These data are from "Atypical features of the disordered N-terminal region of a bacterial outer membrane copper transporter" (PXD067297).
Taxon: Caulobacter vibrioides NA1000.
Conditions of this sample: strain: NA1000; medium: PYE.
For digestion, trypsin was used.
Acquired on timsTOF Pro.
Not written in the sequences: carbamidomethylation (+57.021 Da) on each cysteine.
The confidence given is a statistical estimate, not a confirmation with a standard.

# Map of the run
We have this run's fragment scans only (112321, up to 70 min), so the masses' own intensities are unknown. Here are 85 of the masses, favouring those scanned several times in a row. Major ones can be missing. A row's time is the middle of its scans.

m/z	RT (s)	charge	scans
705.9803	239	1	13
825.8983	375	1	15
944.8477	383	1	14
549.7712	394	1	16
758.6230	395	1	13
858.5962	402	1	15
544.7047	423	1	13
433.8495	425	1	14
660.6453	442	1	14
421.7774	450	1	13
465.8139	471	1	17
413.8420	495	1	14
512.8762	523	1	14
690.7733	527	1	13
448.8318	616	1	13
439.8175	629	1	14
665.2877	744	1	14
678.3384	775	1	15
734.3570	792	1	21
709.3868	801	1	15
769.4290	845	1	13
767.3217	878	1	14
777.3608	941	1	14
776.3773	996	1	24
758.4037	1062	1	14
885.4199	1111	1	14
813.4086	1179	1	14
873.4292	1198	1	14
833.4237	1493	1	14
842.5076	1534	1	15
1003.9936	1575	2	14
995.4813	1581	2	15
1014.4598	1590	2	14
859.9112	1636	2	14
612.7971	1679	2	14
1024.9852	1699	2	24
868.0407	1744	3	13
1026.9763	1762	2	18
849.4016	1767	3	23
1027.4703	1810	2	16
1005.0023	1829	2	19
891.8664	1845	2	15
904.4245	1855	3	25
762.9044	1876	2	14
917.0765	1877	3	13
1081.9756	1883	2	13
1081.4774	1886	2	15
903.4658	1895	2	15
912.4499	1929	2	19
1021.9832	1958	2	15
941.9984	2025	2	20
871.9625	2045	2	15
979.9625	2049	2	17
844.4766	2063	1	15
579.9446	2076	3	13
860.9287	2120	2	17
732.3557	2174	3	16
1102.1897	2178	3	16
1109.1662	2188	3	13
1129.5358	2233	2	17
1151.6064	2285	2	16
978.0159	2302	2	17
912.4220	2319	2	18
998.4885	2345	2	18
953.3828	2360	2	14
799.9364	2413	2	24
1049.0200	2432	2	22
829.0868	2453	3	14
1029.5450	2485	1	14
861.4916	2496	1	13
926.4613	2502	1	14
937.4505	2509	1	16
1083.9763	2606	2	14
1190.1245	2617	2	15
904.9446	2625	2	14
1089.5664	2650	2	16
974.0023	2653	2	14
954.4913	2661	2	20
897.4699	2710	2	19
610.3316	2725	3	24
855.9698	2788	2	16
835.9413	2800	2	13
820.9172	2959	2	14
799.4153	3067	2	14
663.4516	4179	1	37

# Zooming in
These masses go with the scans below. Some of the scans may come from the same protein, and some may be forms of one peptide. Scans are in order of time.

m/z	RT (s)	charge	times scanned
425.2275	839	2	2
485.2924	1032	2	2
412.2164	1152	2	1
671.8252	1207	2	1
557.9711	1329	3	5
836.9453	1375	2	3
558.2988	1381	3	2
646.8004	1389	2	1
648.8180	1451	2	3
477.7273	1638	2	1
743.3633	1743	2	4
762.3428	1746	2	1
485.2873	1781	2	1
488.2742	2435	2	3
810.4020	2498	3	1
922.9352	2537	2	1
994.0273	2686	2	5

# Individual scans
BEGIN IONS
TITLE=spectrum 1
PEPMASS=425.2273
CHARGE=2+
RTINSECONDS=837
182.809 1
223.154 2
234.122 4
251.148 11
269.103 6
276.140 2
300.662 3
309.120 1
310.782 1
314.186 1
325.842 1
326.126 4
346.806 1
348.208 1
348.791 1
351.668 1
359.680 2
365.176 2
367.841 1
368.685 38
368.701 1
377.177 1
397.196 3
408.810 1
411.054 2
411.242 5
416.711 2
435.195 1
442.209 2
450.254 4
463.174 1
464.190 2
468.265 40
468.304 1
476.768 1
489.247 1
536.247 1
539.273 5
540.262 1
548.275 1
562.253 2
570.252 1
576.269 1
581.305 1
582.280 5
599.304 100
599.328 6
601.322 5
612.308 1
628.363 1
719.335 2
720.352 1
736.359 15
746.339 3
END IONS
Peak assignments:
- 411.24: y3
- 468.27: y4
- 599.30: y5
- 736.36: y6
- 368.69: y6^2
- 251.15: b2
- 576.27: b5
- 450.25: y4-H2O
- 582.28: y5-NH3
- 719.34: y6-NH3
- 223.15: a2
- 548.28: a5
- 416.71: precursor-NH3^2
- 269.10: internal HM
- 326.13: internal HMG
Proposed sequence: IHMGHVR
P(correct): 99%
Other candidates: nothing close

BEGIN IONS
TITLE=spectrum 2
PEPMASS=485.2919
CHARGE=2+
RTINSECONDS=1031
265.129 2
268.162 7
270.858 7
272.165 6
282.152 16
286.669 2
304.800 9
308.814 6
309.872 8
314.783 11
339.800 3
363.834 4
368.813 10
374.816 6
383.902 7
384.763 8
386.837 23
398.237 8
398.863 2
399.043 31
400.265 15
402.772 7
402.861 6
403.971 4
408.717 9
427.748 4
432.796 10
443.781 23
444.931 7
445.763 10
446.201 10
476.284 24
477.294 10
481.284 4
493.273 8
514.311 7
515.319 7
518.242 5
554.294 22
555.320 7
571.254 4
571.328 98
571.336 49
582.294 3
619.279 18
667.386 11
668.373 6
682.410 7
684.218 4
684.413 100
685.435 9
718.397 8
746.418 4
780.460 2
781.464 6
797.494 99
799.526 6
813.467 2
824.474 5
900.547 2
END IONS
Peak assignments:
- 400.27: y3
- 514.31: y4
- 571.33: y5
- 684.41: y6
- 797.49: y7
- 398.24: b8^2
- 667.39: y6-NH3
- 780.46: y7-NH3
- 268.16: b3-H2O
- 476.28: precursor-H2O^2
Proposed sequence: ATLIGNKPR
P(correct): 99%
Other candidates: nothing close

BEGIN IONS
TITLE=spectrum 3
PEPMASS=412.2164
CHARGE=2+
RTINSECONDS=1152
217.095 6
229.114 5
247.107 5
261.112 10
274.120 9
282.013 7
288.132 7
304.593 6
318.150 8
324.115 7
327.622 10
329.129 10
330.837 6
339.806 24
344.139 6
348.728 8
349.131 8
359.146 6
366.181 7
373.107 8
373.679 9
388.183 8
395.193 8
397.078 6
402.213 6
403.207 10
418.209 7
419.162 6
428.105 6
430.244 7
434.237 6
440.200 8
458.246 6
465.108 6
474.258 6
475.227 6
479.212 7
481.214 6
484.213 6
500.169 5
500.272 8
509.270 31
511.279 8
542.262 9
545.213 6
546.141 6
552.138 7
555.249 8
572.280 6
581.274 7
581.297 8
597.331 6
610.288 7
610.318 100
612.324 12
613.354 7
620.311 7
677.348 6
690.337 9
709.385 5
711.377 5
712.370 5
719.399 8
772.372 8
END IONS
Peak assignments:
- 509.27: y5
- 610.32: y6
- 709.39: y7
- 434.24: y4-H2O
- 403.21: precursor-H2O^2
Proposed sequence: NVTGFSAK
P(correct): 60%
Other candidates: anything else [40%]

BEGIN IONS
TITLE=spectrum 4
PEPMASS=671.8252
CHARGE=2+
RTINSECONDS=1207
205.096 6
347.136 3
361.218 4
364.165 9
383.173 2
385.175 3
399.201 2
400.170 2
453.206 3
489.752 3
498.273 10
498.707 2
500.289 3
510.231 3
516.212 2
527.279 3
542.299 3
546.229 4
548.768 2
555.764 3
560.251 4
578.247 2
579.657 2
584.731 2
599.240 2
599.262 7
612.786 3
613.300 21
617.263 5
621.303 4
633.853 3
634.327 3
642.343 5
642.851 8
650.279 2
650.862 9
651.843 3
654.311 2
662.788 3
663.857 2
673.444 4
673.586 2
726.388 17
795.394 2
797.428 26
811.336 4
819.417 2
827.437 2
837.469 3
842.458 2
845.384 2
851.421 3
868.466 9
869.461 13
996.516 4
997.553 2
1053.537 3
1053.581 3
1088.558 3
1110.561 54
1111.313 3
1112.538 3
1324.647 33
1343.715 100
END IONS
Peak assignments:
- 361.22: y3
- 498.27: y4
- 613.30: y5
- 726.39: y6
- 797.43: y7
- 868.47: y8
- 996.52: y9
- 1053.54: y10
- 527.28: y10^2
- 1110.56: y11
- 621.30: y12^2
- 347.14: b4
- 546.23: b6
- 617.26: b7
- 845.38: b9
- 851.42: y8-NH3
- 489.75: y9-H2O^2
- 612.79: y12-NH3^2
- 599.26: b7-H2O
- 205.10: a2
Proposed sequence: TMGGQAALDHVSR
P(correct): 99%
Other candidates: nothing close

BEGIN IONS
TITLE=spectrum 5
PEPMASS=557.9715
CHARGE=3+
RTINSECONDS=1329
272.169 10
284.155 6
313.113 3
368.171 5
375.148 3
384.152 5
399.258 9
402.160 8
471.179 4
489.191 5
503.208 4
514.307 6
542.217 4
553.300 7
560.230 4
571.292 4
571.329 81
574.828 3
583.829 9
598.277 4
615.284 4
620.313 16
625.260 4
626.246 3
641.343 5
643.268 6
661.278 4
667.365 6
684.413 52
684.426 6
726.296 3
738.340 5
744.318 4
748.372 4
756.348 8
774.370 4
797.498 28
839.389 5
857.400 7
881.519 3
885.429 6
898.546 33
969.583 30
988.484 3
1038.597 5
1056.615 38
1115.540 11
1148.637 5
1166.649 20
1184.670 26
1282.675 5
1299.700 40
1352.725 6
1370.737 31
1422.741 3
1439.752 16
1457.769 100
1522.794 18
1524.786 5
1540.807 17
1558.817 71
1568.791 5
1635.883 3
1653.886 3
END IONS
Compared with scan 2, the neutral mass is about 702.32 Da heavier. The peaks in common include scan 2's y4, y5, y6 and y7.
Peak assignments:
- 272.17: y2
- 514.31: y4
- 571.33: y5
- 684.41: y6
- 797.50: y7
- 898.55: y8
- 969.58: y9
- 1056.62: y10
- 1184.67: y11
- 1299.70: y12
- 1370.74: y13
- 1457.77: y14
- 1558.82: y15
- 988.48: b10
- 881.52: y8-NH3
- 1038.60: y10-H2O
- 583.83: y11-H2O^2
- 1282.68: y12-NH3
- 641.34: y12-H2O^2
- 1352.73: y13-H2O
- 1439.75: y14-H2O
- 1540.81: y15-H2O
- 598.28: b6-H2O
- 756.35: b8-H2O
- 857.40: b9-H2O
- 375.15: internal TSAD
- 399.26: internal ATLI
- 402.16: internal SADQ
Proposed sequence: ITSADQSATLIGNKPR
P(correct): 99%
Other candidates: nothing close

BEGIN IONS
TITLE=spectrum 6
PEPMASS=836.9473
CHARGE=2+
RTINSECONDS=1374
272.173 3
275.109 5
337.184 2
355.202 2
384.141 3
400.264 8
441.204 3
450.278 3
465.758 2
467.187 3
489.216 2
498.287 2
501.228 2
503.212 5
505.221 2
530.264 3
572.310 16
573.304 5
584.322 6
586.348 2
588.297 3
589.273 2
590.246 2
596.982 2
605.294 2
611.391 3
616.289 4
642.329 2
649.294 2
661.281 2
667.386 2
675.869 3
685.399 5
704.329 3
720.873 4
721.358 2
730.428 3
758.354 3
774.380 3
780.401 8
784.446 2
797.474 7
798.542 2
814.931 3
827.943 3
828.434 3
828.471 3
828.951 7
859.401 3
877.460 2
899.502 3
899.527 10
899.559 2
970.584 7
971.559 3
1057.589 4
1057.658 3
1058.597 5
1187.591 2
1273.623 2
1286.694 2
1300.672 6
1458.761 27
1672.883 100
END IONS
Relative to scan 5, the neutral mass is about 0.99 Da heavier. Shared peaks include scan 5's y2. Shifted by that mass: scan 5's y5 to 572.31, y6 to 685.40, y8 to 899.53, y9 to 970.58, y10 to 1057.59.
Peak assignments:
- 272.17: y2
- 400.26: y3
- 572.31: y5
- 685.40: y6
- 899.53: y8
- 450.28: y8^2
- 970.58: y9
- 1057.59: y10
- 1300.67: y12
- 1458.76: y14
- 780.40: y15^2
- 616.29: b6
- 1273.62: b13
- 584.32: y11-H2O^2
- 642.33: y12-NH3^2
- 720.87: y14-H2O^2
- 721.36: y14-NH3^2
- 355.20: b4-H2O
- 588.30: a6
- 827.94: precursor-H2O^2
- 828.43: precursor-NH3^2
- 1672.88: precursor
Proposed sequence: ITSADQSATLIGN[+0.9840]KPR
P(correct): 98%
Other candidates: nothing close

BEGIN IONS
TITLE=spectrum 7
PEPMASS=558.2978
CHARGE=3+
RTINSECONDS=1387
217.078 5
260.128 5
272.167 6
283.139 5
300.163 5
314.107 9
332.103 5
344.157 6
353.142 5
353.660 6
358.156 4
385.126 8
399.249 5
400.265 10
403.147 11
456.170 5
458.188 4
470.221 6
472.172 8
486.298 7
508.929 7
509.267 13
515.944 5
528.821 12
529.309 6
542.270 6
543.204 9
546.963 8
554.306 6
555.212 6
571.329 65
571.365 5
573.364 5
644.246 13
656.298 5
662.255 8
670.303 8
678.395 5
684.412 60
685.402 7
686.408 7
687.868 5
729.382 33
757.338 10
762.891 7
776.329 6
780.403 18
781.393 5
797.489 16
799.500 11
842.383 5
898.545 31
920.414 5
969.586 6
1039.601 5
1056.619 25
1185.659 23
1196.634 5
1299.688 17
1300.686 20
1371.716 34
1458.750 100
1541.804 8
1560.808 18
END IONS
Same neutral mass as scan 6, in a different charge state and at about the same time. A modification may sit on another residue here, which would move the fragments between the two sites. The peaks in common include that scan's y2, y3, y12, y14 and y15^2.
Peak assignments:
- 272.17: y2
- 400.27: y3
- 571.33: y5
- 684.41: y6
- 797.49: y7
- 399.25: y7^2
- 898.55: y8
- 969.59: y9
- 1056.62: y10
- 528.82: y10^2
- 1185.66: y11
- 1300.69: y12
- 1371.72: y13
- 1458.75: y14
- 780.40: y15^2
- 554.31: y5-NH3
- 1039.60: y10-NH3
- 1541.80: y15-H2O
- 470.22: b5-H2O
- 757.34: b8-H2O
- 403.15: internal SADQ[+0.9840]
Proposed sequence: ITSADQ[+0.9840]SATLIGNKPR
P(correct): 98%
Other candidates: nothing close

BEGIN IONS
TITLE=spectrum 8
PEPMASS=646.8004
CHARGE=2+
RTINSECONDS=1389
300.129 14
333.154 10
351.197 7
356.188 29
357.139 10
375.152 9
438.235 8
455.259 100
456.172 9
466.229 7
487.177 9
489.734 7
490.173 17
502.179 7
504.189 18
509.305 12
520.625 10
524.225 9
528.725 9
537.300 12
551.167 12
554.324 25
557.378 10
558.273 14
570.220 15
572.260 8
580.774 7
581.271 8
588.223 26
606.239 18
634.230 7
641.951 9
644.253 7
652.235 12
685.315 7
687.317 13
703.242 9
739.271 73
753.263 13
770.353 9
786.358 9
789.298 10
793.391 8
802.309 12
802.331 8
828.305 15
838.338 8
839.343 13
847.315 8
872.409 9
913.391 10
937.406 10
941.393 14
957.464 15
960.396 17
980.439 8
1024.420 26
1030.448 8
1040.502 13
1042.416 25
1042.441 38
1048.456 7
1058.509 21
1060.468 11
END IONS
Peak assignments:
- 652.24: y7
- 739.27: y8
- 838.34: y9
- 937.41: y10
- 356.19: b3
- 455.26: b4
- 554.32: b5
- 957.46: b10
- 1058.51: b11
- 375.15: y4-H2O
- 490.17: y5-H2O
- 634.23: y7-H2O
- 438.24: b4-NH3
- 537.30: b5-NH3
- 1040.50: b11-H2O
Proposed sequence: NIQVVSGSDGTTD
P(correct): 99%
Other candidates: nothing close

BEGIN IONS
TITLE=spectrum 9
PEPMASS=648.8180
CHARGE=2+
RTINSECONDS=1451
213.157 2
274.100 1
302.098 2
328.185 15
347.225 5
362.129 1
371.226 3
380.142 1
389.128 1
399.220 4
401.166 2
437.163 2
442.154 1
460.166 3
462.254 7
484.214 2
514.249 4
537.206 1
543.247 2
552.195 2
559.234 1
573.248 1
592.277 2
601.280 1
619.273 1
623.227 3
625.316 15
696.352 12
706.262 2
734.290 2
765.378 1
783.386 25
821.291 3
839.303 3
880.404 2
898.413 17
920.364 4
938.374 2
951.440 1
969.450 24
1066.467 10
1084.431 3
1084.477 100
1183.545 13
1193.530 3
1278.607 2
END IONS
Peak assignments:
- 347.23: y3
- 462.25: y4
- 625.32: y5
- 696.35: y6
- 783.39: y7
- 898.41: y8
- 969.45: y9
- 1084.48: y10
- 1183.55: y11
- 592.28: y11^2
- 213.16: b2
- 328.19: b3
- 399.22: b4
- 514.25: b5
- 601.28: b6
- 765.38: y7-H2O
- 880.40: y8-H2O
- 951.44: y9-H2O
- 1066.47: y10-H2O
- 371.23: a4
- 302.10: internal DAD
- 380.14: internal YDT
- 389.13: internal DADS
- 401.17: internal VDAD
- 437.16: internal DSAY
Proposed sequence: LVDADSAYDTVK
P(correct): 99%
Other candidates: nothing close

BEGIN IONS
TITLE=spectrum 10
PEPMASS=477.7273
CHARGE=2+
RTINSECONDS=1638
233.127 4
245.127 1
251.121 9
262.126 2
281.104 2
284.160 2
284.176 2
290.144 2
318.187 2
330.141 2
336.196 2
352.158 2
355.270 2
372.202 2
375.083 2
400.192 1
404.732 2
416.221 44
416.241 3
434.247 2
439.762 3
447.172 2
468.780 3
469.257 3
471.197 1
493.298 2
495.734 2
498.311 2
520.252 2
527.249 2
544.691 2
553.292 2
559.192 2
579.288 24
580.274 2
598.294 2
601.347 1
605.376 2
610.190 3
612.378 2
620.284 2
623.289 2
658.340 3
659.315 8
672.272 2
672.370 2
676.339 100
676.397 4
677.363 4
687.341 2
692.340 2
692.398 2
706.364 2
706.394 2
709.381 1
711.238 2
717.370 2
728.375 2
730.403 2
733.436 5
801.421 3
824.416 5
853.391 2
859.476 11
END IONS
Peak assignments:
- 416.22: y4
- 579.29: y5
- 290.14: y5^2
- 676.34: y6
- 658.34: y6-H2O
- 659.32: y6-NH3
- 251.12: a2
- 245.13: internal FP
Proposed sequence: MFPYPSGR
P(correct): 40%
Other candidates: anything else [60%]

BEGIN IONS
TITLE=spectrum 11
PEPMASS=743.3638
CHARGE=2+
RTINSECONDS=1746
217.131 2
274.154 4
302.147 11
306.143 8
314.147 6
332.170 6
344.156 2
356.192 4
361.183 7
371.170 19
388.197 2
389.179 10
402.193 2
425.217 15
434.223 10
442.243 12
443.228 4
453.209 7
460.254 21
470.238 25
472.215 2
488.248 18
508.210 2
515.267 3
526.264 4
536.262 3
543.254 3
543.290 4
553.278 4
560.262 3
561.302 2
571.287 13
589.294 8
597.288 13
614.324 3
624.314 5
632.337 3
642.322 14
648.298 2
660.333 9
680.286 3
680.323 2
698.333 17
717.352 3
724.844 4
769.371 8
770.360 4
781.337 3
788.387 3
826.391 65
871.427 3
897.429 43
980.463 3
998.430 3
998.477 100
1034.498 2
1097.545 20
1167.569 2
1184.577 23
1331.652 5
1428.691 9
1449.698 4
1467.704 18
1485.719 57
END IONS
Peak assignments:
- 434.22: y4
- 597.29: y5
- 698.33: y6
- 769.37: y7
- 826.39: y8
- 897.43: y9
- 998.48: y10
- 1097.55: y11
- 1184.58: y12
- 1331.65: y13
- 1428.69: y14
- 302.15: b3
- 389.18: b4
- 488.25: b5
- 589.29: b6
- 660.33: b7
- 717.35: b8
- 788.39: b9
- 680.32: y6-H2O
- 980.46: y10-H2O
- 371.17: b4-H2O
- 470.24: b5-H2O
- 571.29: b6-H2O
- 642.32: b7-H2O
- 871.43: b10-H2O
- 1034.50: b11-H2O
- 274.15: a3
- 361.18: a4
- 460.25: a5
- 561.30: a6
- 632.34: a7
- 1485.72: precursor
Proposed sequence: GPFSVTAGATYTDAK
P(correct): 99%
Other candidates: nothing close

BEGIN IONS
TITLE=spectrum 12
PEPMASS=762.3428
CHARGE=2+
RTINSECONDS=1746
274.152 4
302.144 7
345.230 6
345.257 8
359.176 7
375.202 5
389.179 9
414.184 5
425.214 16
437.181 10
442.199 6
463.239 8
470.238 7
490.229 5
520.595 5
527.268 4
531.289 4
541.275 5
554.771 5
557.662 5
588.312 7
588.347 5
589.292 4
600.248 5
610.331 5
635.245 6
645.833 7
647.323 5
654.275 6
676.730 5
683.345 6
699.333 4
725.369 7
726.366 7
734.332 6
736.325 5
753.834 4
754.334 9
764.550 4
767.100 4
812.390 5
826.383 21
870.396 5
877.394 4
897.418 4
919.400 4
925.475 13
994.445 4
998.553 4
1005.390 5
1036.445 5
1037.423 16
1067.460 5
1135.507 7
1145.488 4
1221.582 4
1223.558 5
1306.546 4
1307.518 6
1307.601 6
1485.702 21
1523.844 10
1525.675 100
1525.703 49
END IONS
Peak assignments:
- 635.25: y5
- 1036.45: y10
- 1135.51: y11
- 302.14: b3
- 389.18: b4
- 589.29: b6
- 1306.55: b13
- 470.24: b5-H2O
- 699.33: b8-H2O
- 274.15: a3
- 753.83: precursor-NH3^2
Proposed sequence: GPFSVTAGATYTDAK with a potassium ion in place of a proton (+37.956 Da); the site is not settled
P(correct): 40%
Other candidates: anything else [60%]

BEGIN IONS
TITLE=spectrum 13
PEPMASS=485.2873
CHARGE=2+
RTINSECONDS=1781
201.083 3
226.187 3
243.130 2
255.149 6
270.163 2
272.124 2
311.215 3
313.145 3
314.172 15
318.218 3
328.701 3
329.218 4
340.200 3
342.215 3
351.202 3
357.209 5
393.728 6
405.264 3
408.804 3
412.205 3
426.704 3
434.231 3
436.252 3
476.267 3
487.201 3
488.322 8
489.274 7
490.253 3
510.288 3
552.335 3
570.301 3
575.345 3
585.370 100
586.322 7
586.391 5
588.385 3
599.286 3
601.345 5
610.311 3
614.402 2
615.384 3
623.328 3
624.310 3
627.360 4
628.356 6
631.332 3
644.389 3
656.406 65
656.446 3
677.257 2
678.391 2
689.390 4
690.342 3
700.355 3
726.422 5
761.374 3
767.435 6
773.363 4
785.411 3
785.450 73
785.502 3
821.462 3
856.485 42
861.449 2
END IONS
Peak assignments:
- 488.32: y4
- 585.37: y5
- 656.41: y6
- 785.45: y7
- 856.49: y8
- 314.17: b3
- 767.44: y7-H2O
- 272.12: internal AEA
Proposed sequence: IAEAPLSLR
P(correct): 99%
Other candidates: nothing close

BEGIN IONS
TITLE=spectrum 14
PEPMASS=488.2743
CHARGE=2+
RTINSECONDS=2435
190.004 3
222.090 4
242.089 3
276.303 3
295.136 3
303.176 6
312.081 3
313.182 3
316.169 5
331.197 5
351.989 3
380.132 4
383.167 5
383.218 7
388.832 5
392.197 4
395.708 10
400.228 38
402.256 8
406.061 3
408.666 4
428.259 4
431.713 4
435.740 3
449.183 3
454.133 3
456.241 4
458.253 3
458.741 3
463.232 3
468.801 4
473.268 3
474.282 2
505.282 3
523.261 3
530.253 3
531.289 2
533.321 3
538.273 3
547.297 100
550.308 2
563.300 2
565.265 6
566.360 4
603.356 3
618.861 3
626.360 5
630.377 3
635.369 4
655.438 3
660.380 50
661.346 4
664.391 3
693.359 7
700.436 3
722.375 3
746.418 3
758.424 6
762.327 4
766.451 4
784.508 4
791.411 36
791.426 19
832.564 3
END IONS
Peak assignments:
- 303.18: y3
- 400.23: y4
- 547.30: y5
- 660.38: y6
- 791.43: y7
- 316.17: b3
- 392.20: internal MIF
- 505.28: internal LMIF
Proposed sequence: ALMIFPAGR
P(correct): 99%
Other candidates: nothing close

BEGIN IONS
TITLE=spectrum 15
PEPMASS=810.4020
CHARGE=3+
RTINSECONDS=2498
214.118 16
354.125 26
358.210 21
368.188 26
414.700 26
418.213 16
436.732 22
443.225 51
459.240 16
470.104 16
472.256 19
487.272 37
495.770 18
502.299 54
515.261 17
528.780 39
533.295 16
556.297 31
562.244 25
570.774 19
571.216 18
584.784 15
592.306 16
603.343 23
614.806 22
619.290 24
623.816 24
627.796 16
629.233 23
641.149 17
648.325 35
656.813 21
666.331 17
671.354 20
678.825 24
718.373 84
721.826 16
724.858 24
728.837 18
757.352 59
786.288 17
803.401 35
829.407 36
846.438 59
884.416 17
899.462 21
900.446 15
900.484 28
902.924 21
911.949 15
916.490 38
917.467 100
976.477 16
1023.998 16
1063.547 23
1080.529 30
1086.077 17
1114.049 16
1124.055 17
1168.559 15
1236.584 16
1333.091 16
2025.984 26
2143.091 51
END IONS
Peak assignments:
- 502.30: y4
- 603.34: y5
- 718.37: y6
- 846.44: y7
- 917.47: y8
- 459.24: y8^2
- 1080.53: y9
- 627.80: y11^2
- 728.84: y13^2
- 757.35: y14^2
- 2143.09: y20
- 443.23: b5
- 803.40: b8
- 916.49: b9
- 829.41: y7-NH3
- 900.45: y8-NH3
- 1236.58: y11-H2O
- 619.29: y11-NH3^2
- 911.95: y17-NH3^2
- 2025.98: y19-H2O
- 1114.05: y21-NH3^2
- 368.19: b4-H2O
- 899.46: b9-NH3
- 214.12: internal NV
Proposed sequence: NATVGFNVIGTTSSYAQDTNQLK
P(correct): 99%
Other candidates: nothing close

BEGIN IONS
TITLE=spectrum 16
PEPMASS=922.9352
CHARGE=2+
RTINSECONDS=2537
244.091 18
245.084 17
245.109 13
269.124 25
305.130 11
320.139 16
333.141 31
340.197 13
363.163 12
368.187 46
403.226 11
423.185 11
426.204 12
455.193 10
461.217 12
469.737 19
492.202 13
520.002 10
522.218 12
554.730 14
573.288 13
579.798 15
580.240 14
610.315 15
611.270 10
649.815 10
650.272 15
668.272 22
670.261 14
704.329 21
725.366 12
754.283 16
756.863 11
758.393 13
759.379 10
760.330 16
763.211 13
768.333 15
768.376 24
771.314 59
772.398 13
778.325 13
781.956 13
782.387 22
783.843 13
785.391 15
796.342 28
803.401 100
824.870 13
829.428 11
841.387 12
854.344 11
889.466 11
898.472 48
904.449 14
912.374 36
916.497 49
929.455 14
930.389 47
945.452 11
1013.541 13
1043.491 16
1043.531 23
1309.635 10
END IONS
Relative to scan 15, this peptide measures about 584.33 Da lighter. The peaks in common include scan 15's b8 and b9. Moved by the same mass: scan 15's y8 to 333.14 (y3 here).
Peak assignments:
- 333.14: y3
- 670.26: y6
- 771.31: y7
- 704.33: b7
- 803.40: b8
- 916.50: b9
- 244.09: y2-H2O
- 754.28: y7-NH3
- 854.34: y8-H2O
- 912.37: y9-NH3
- 269.12: b3-H2O
- 368.19: b4-H2O
- 426.20: b5-NH3
- 785.39: b8-H2O
- 898.47: b9-H2O
- 363.16: internal YAQ
Proposed sequence: NATVGFNVIGTTSSYAQD
P(correct): 90%
Other candidates: nothing close

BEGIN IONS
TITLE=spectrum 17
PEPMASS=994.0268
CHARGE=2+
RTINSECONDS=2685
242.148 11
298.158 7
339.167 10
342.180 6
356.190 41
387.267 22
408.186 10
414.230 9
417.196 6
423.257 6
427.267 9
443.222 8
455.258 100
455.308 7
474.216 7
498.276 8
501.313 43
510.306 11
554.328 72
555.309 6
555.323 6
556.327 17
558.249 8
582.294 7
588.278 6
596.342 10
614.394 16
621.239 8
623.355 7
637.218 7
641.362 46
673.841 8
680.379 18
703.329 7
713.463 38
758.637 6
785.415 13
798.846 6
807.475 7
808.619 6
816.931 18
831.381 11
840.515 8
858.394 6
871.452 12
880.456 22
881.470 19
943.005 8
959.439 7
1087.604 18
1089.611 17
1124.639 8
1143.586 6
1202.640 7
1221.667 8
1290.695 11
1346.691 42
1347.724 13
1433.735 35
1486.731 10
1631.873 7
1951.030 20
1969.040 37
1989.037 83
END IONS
Against scan 8, the neutral mass is about 694.45 Da heavier. The peaks in common include scan 8's b3, b4 and b5. Shifted by that mass: that scan's y7 to 1346.69 (y13 here), y8 to 1433.74 (y14 here), y10 to 1631.87 (y16 here).
Peak assignments:
- 387.27: y3
- 501.31: y4
- 614.39: y5
- 713.46: y6
- 1087.60: y10
- 1202.64: y11
- 1346.69: y13
- 673.84: y13^2
- 1433.74: y14
- 1631.87: y16
- 880.46: y17^2
- 356.19: b3
- 455.26: b4
- 554.33: b5
- 641.36: b6
- 785.42: b8
- 1486.73: b15
- 871.45: y17-H2O^2
- 339.17: b3-NH3
- 623.36: b6-H2O
- 680.38: b7-H2O
- 427.27: a4
- 242.15: internal IQ
- 414.23: internal QVVS
- 417.20: internal TTDV
Proposed sequence: NIQVVSGSDGTTDVLNIVR
P(correct): 99%
Other candidates: nothing close

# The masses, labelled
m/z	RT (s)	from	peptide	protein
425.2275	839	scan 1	IHMGHVR	leuS
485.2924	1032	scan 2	ATLIGNKPR	TonB-dependent receptor (A0A0H3CB68)
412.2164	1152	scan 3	NVTGFSAK (uncertain)	TonB-dependent receptor (A0A0H3CB68), if the peptide is right
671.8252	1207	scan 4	TMGGQAALDHVSR	Lysophospholipid acyltransferase (A0A0H3CCR3)
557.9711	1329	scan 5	ITSADQSATLIGNKPR	TonB-dependent receptor (A0A0H3CB68)
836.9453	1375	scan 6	ITSADQSATLIGN[+0.9840]KPR	TonB-dependent receptor (A0A0H3CB68)
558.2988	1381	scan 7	ITSADQ[+0.9840]SATLIGNKPR	TonB-dependent receptor (A0A0H3CB68)
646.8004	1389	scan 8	NIQVVSGSDGTTD	TonB-dependent receptor (A0A0H3CB68)
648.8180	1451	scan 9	LVDADSAYDTVK	TonB-dependent receptor (A0A0H3CB68)
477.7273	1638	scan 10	MFPYPSGR (only a guess)	leuS, if the peptide is right
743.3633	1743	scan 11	GPFSVTAGATYTDAK	TonB-dependent receptor (A0A0H3CB68)
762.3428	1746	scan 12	GPFSVTAGATYTDAK and a potassium ion in place of a proton (+37.956 Da), position not fixed by the fragments (only a guess)	TonB-dependent receptor (A0A0H3CB68), if the peptide is right
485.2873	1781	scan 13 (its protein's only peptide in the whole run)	IAEAPLSLR	Abi superfamily/CAAX amino terminal protease (A0A0H3IC28) (rests on one peptide)
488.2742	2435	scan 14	ALMIFPAGR	Lysophospholipid acyltransferase (A0A0H3CCR3)
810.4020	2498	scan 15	NATVGFNVIGTTSSYAQDTNQLK	TonB-dependent receptor (A0A0H3CB68)
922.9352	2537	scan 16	NATVGFNVIGTTSSYAQD	TonB-dependent receptor (A0A0H3CB68)
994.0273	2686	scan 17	NIQVVSGSDGTTDVLNIVR	TonB-dependent receptor (A0A0H3CB68)

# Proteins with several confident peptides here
- Scans 2, 5, 6, 7, 8, 9, 11, 15, 16 and 17: 8 peptides of TonB-dependent receptor (CCNA_03248, A0A0H3CB68). These scans cover residues 629-640, 668-686, 702-732 and 749-771 of its 837 residues. Scans 3 and 12 may belong here too.
- Scans 4 and 14: 2 peptides of Lysophospholipid acyltransferase (CCNA_03647, A0A0H3CCR3). These scans cover residues 63-75 and 172-180 of its 291 residues.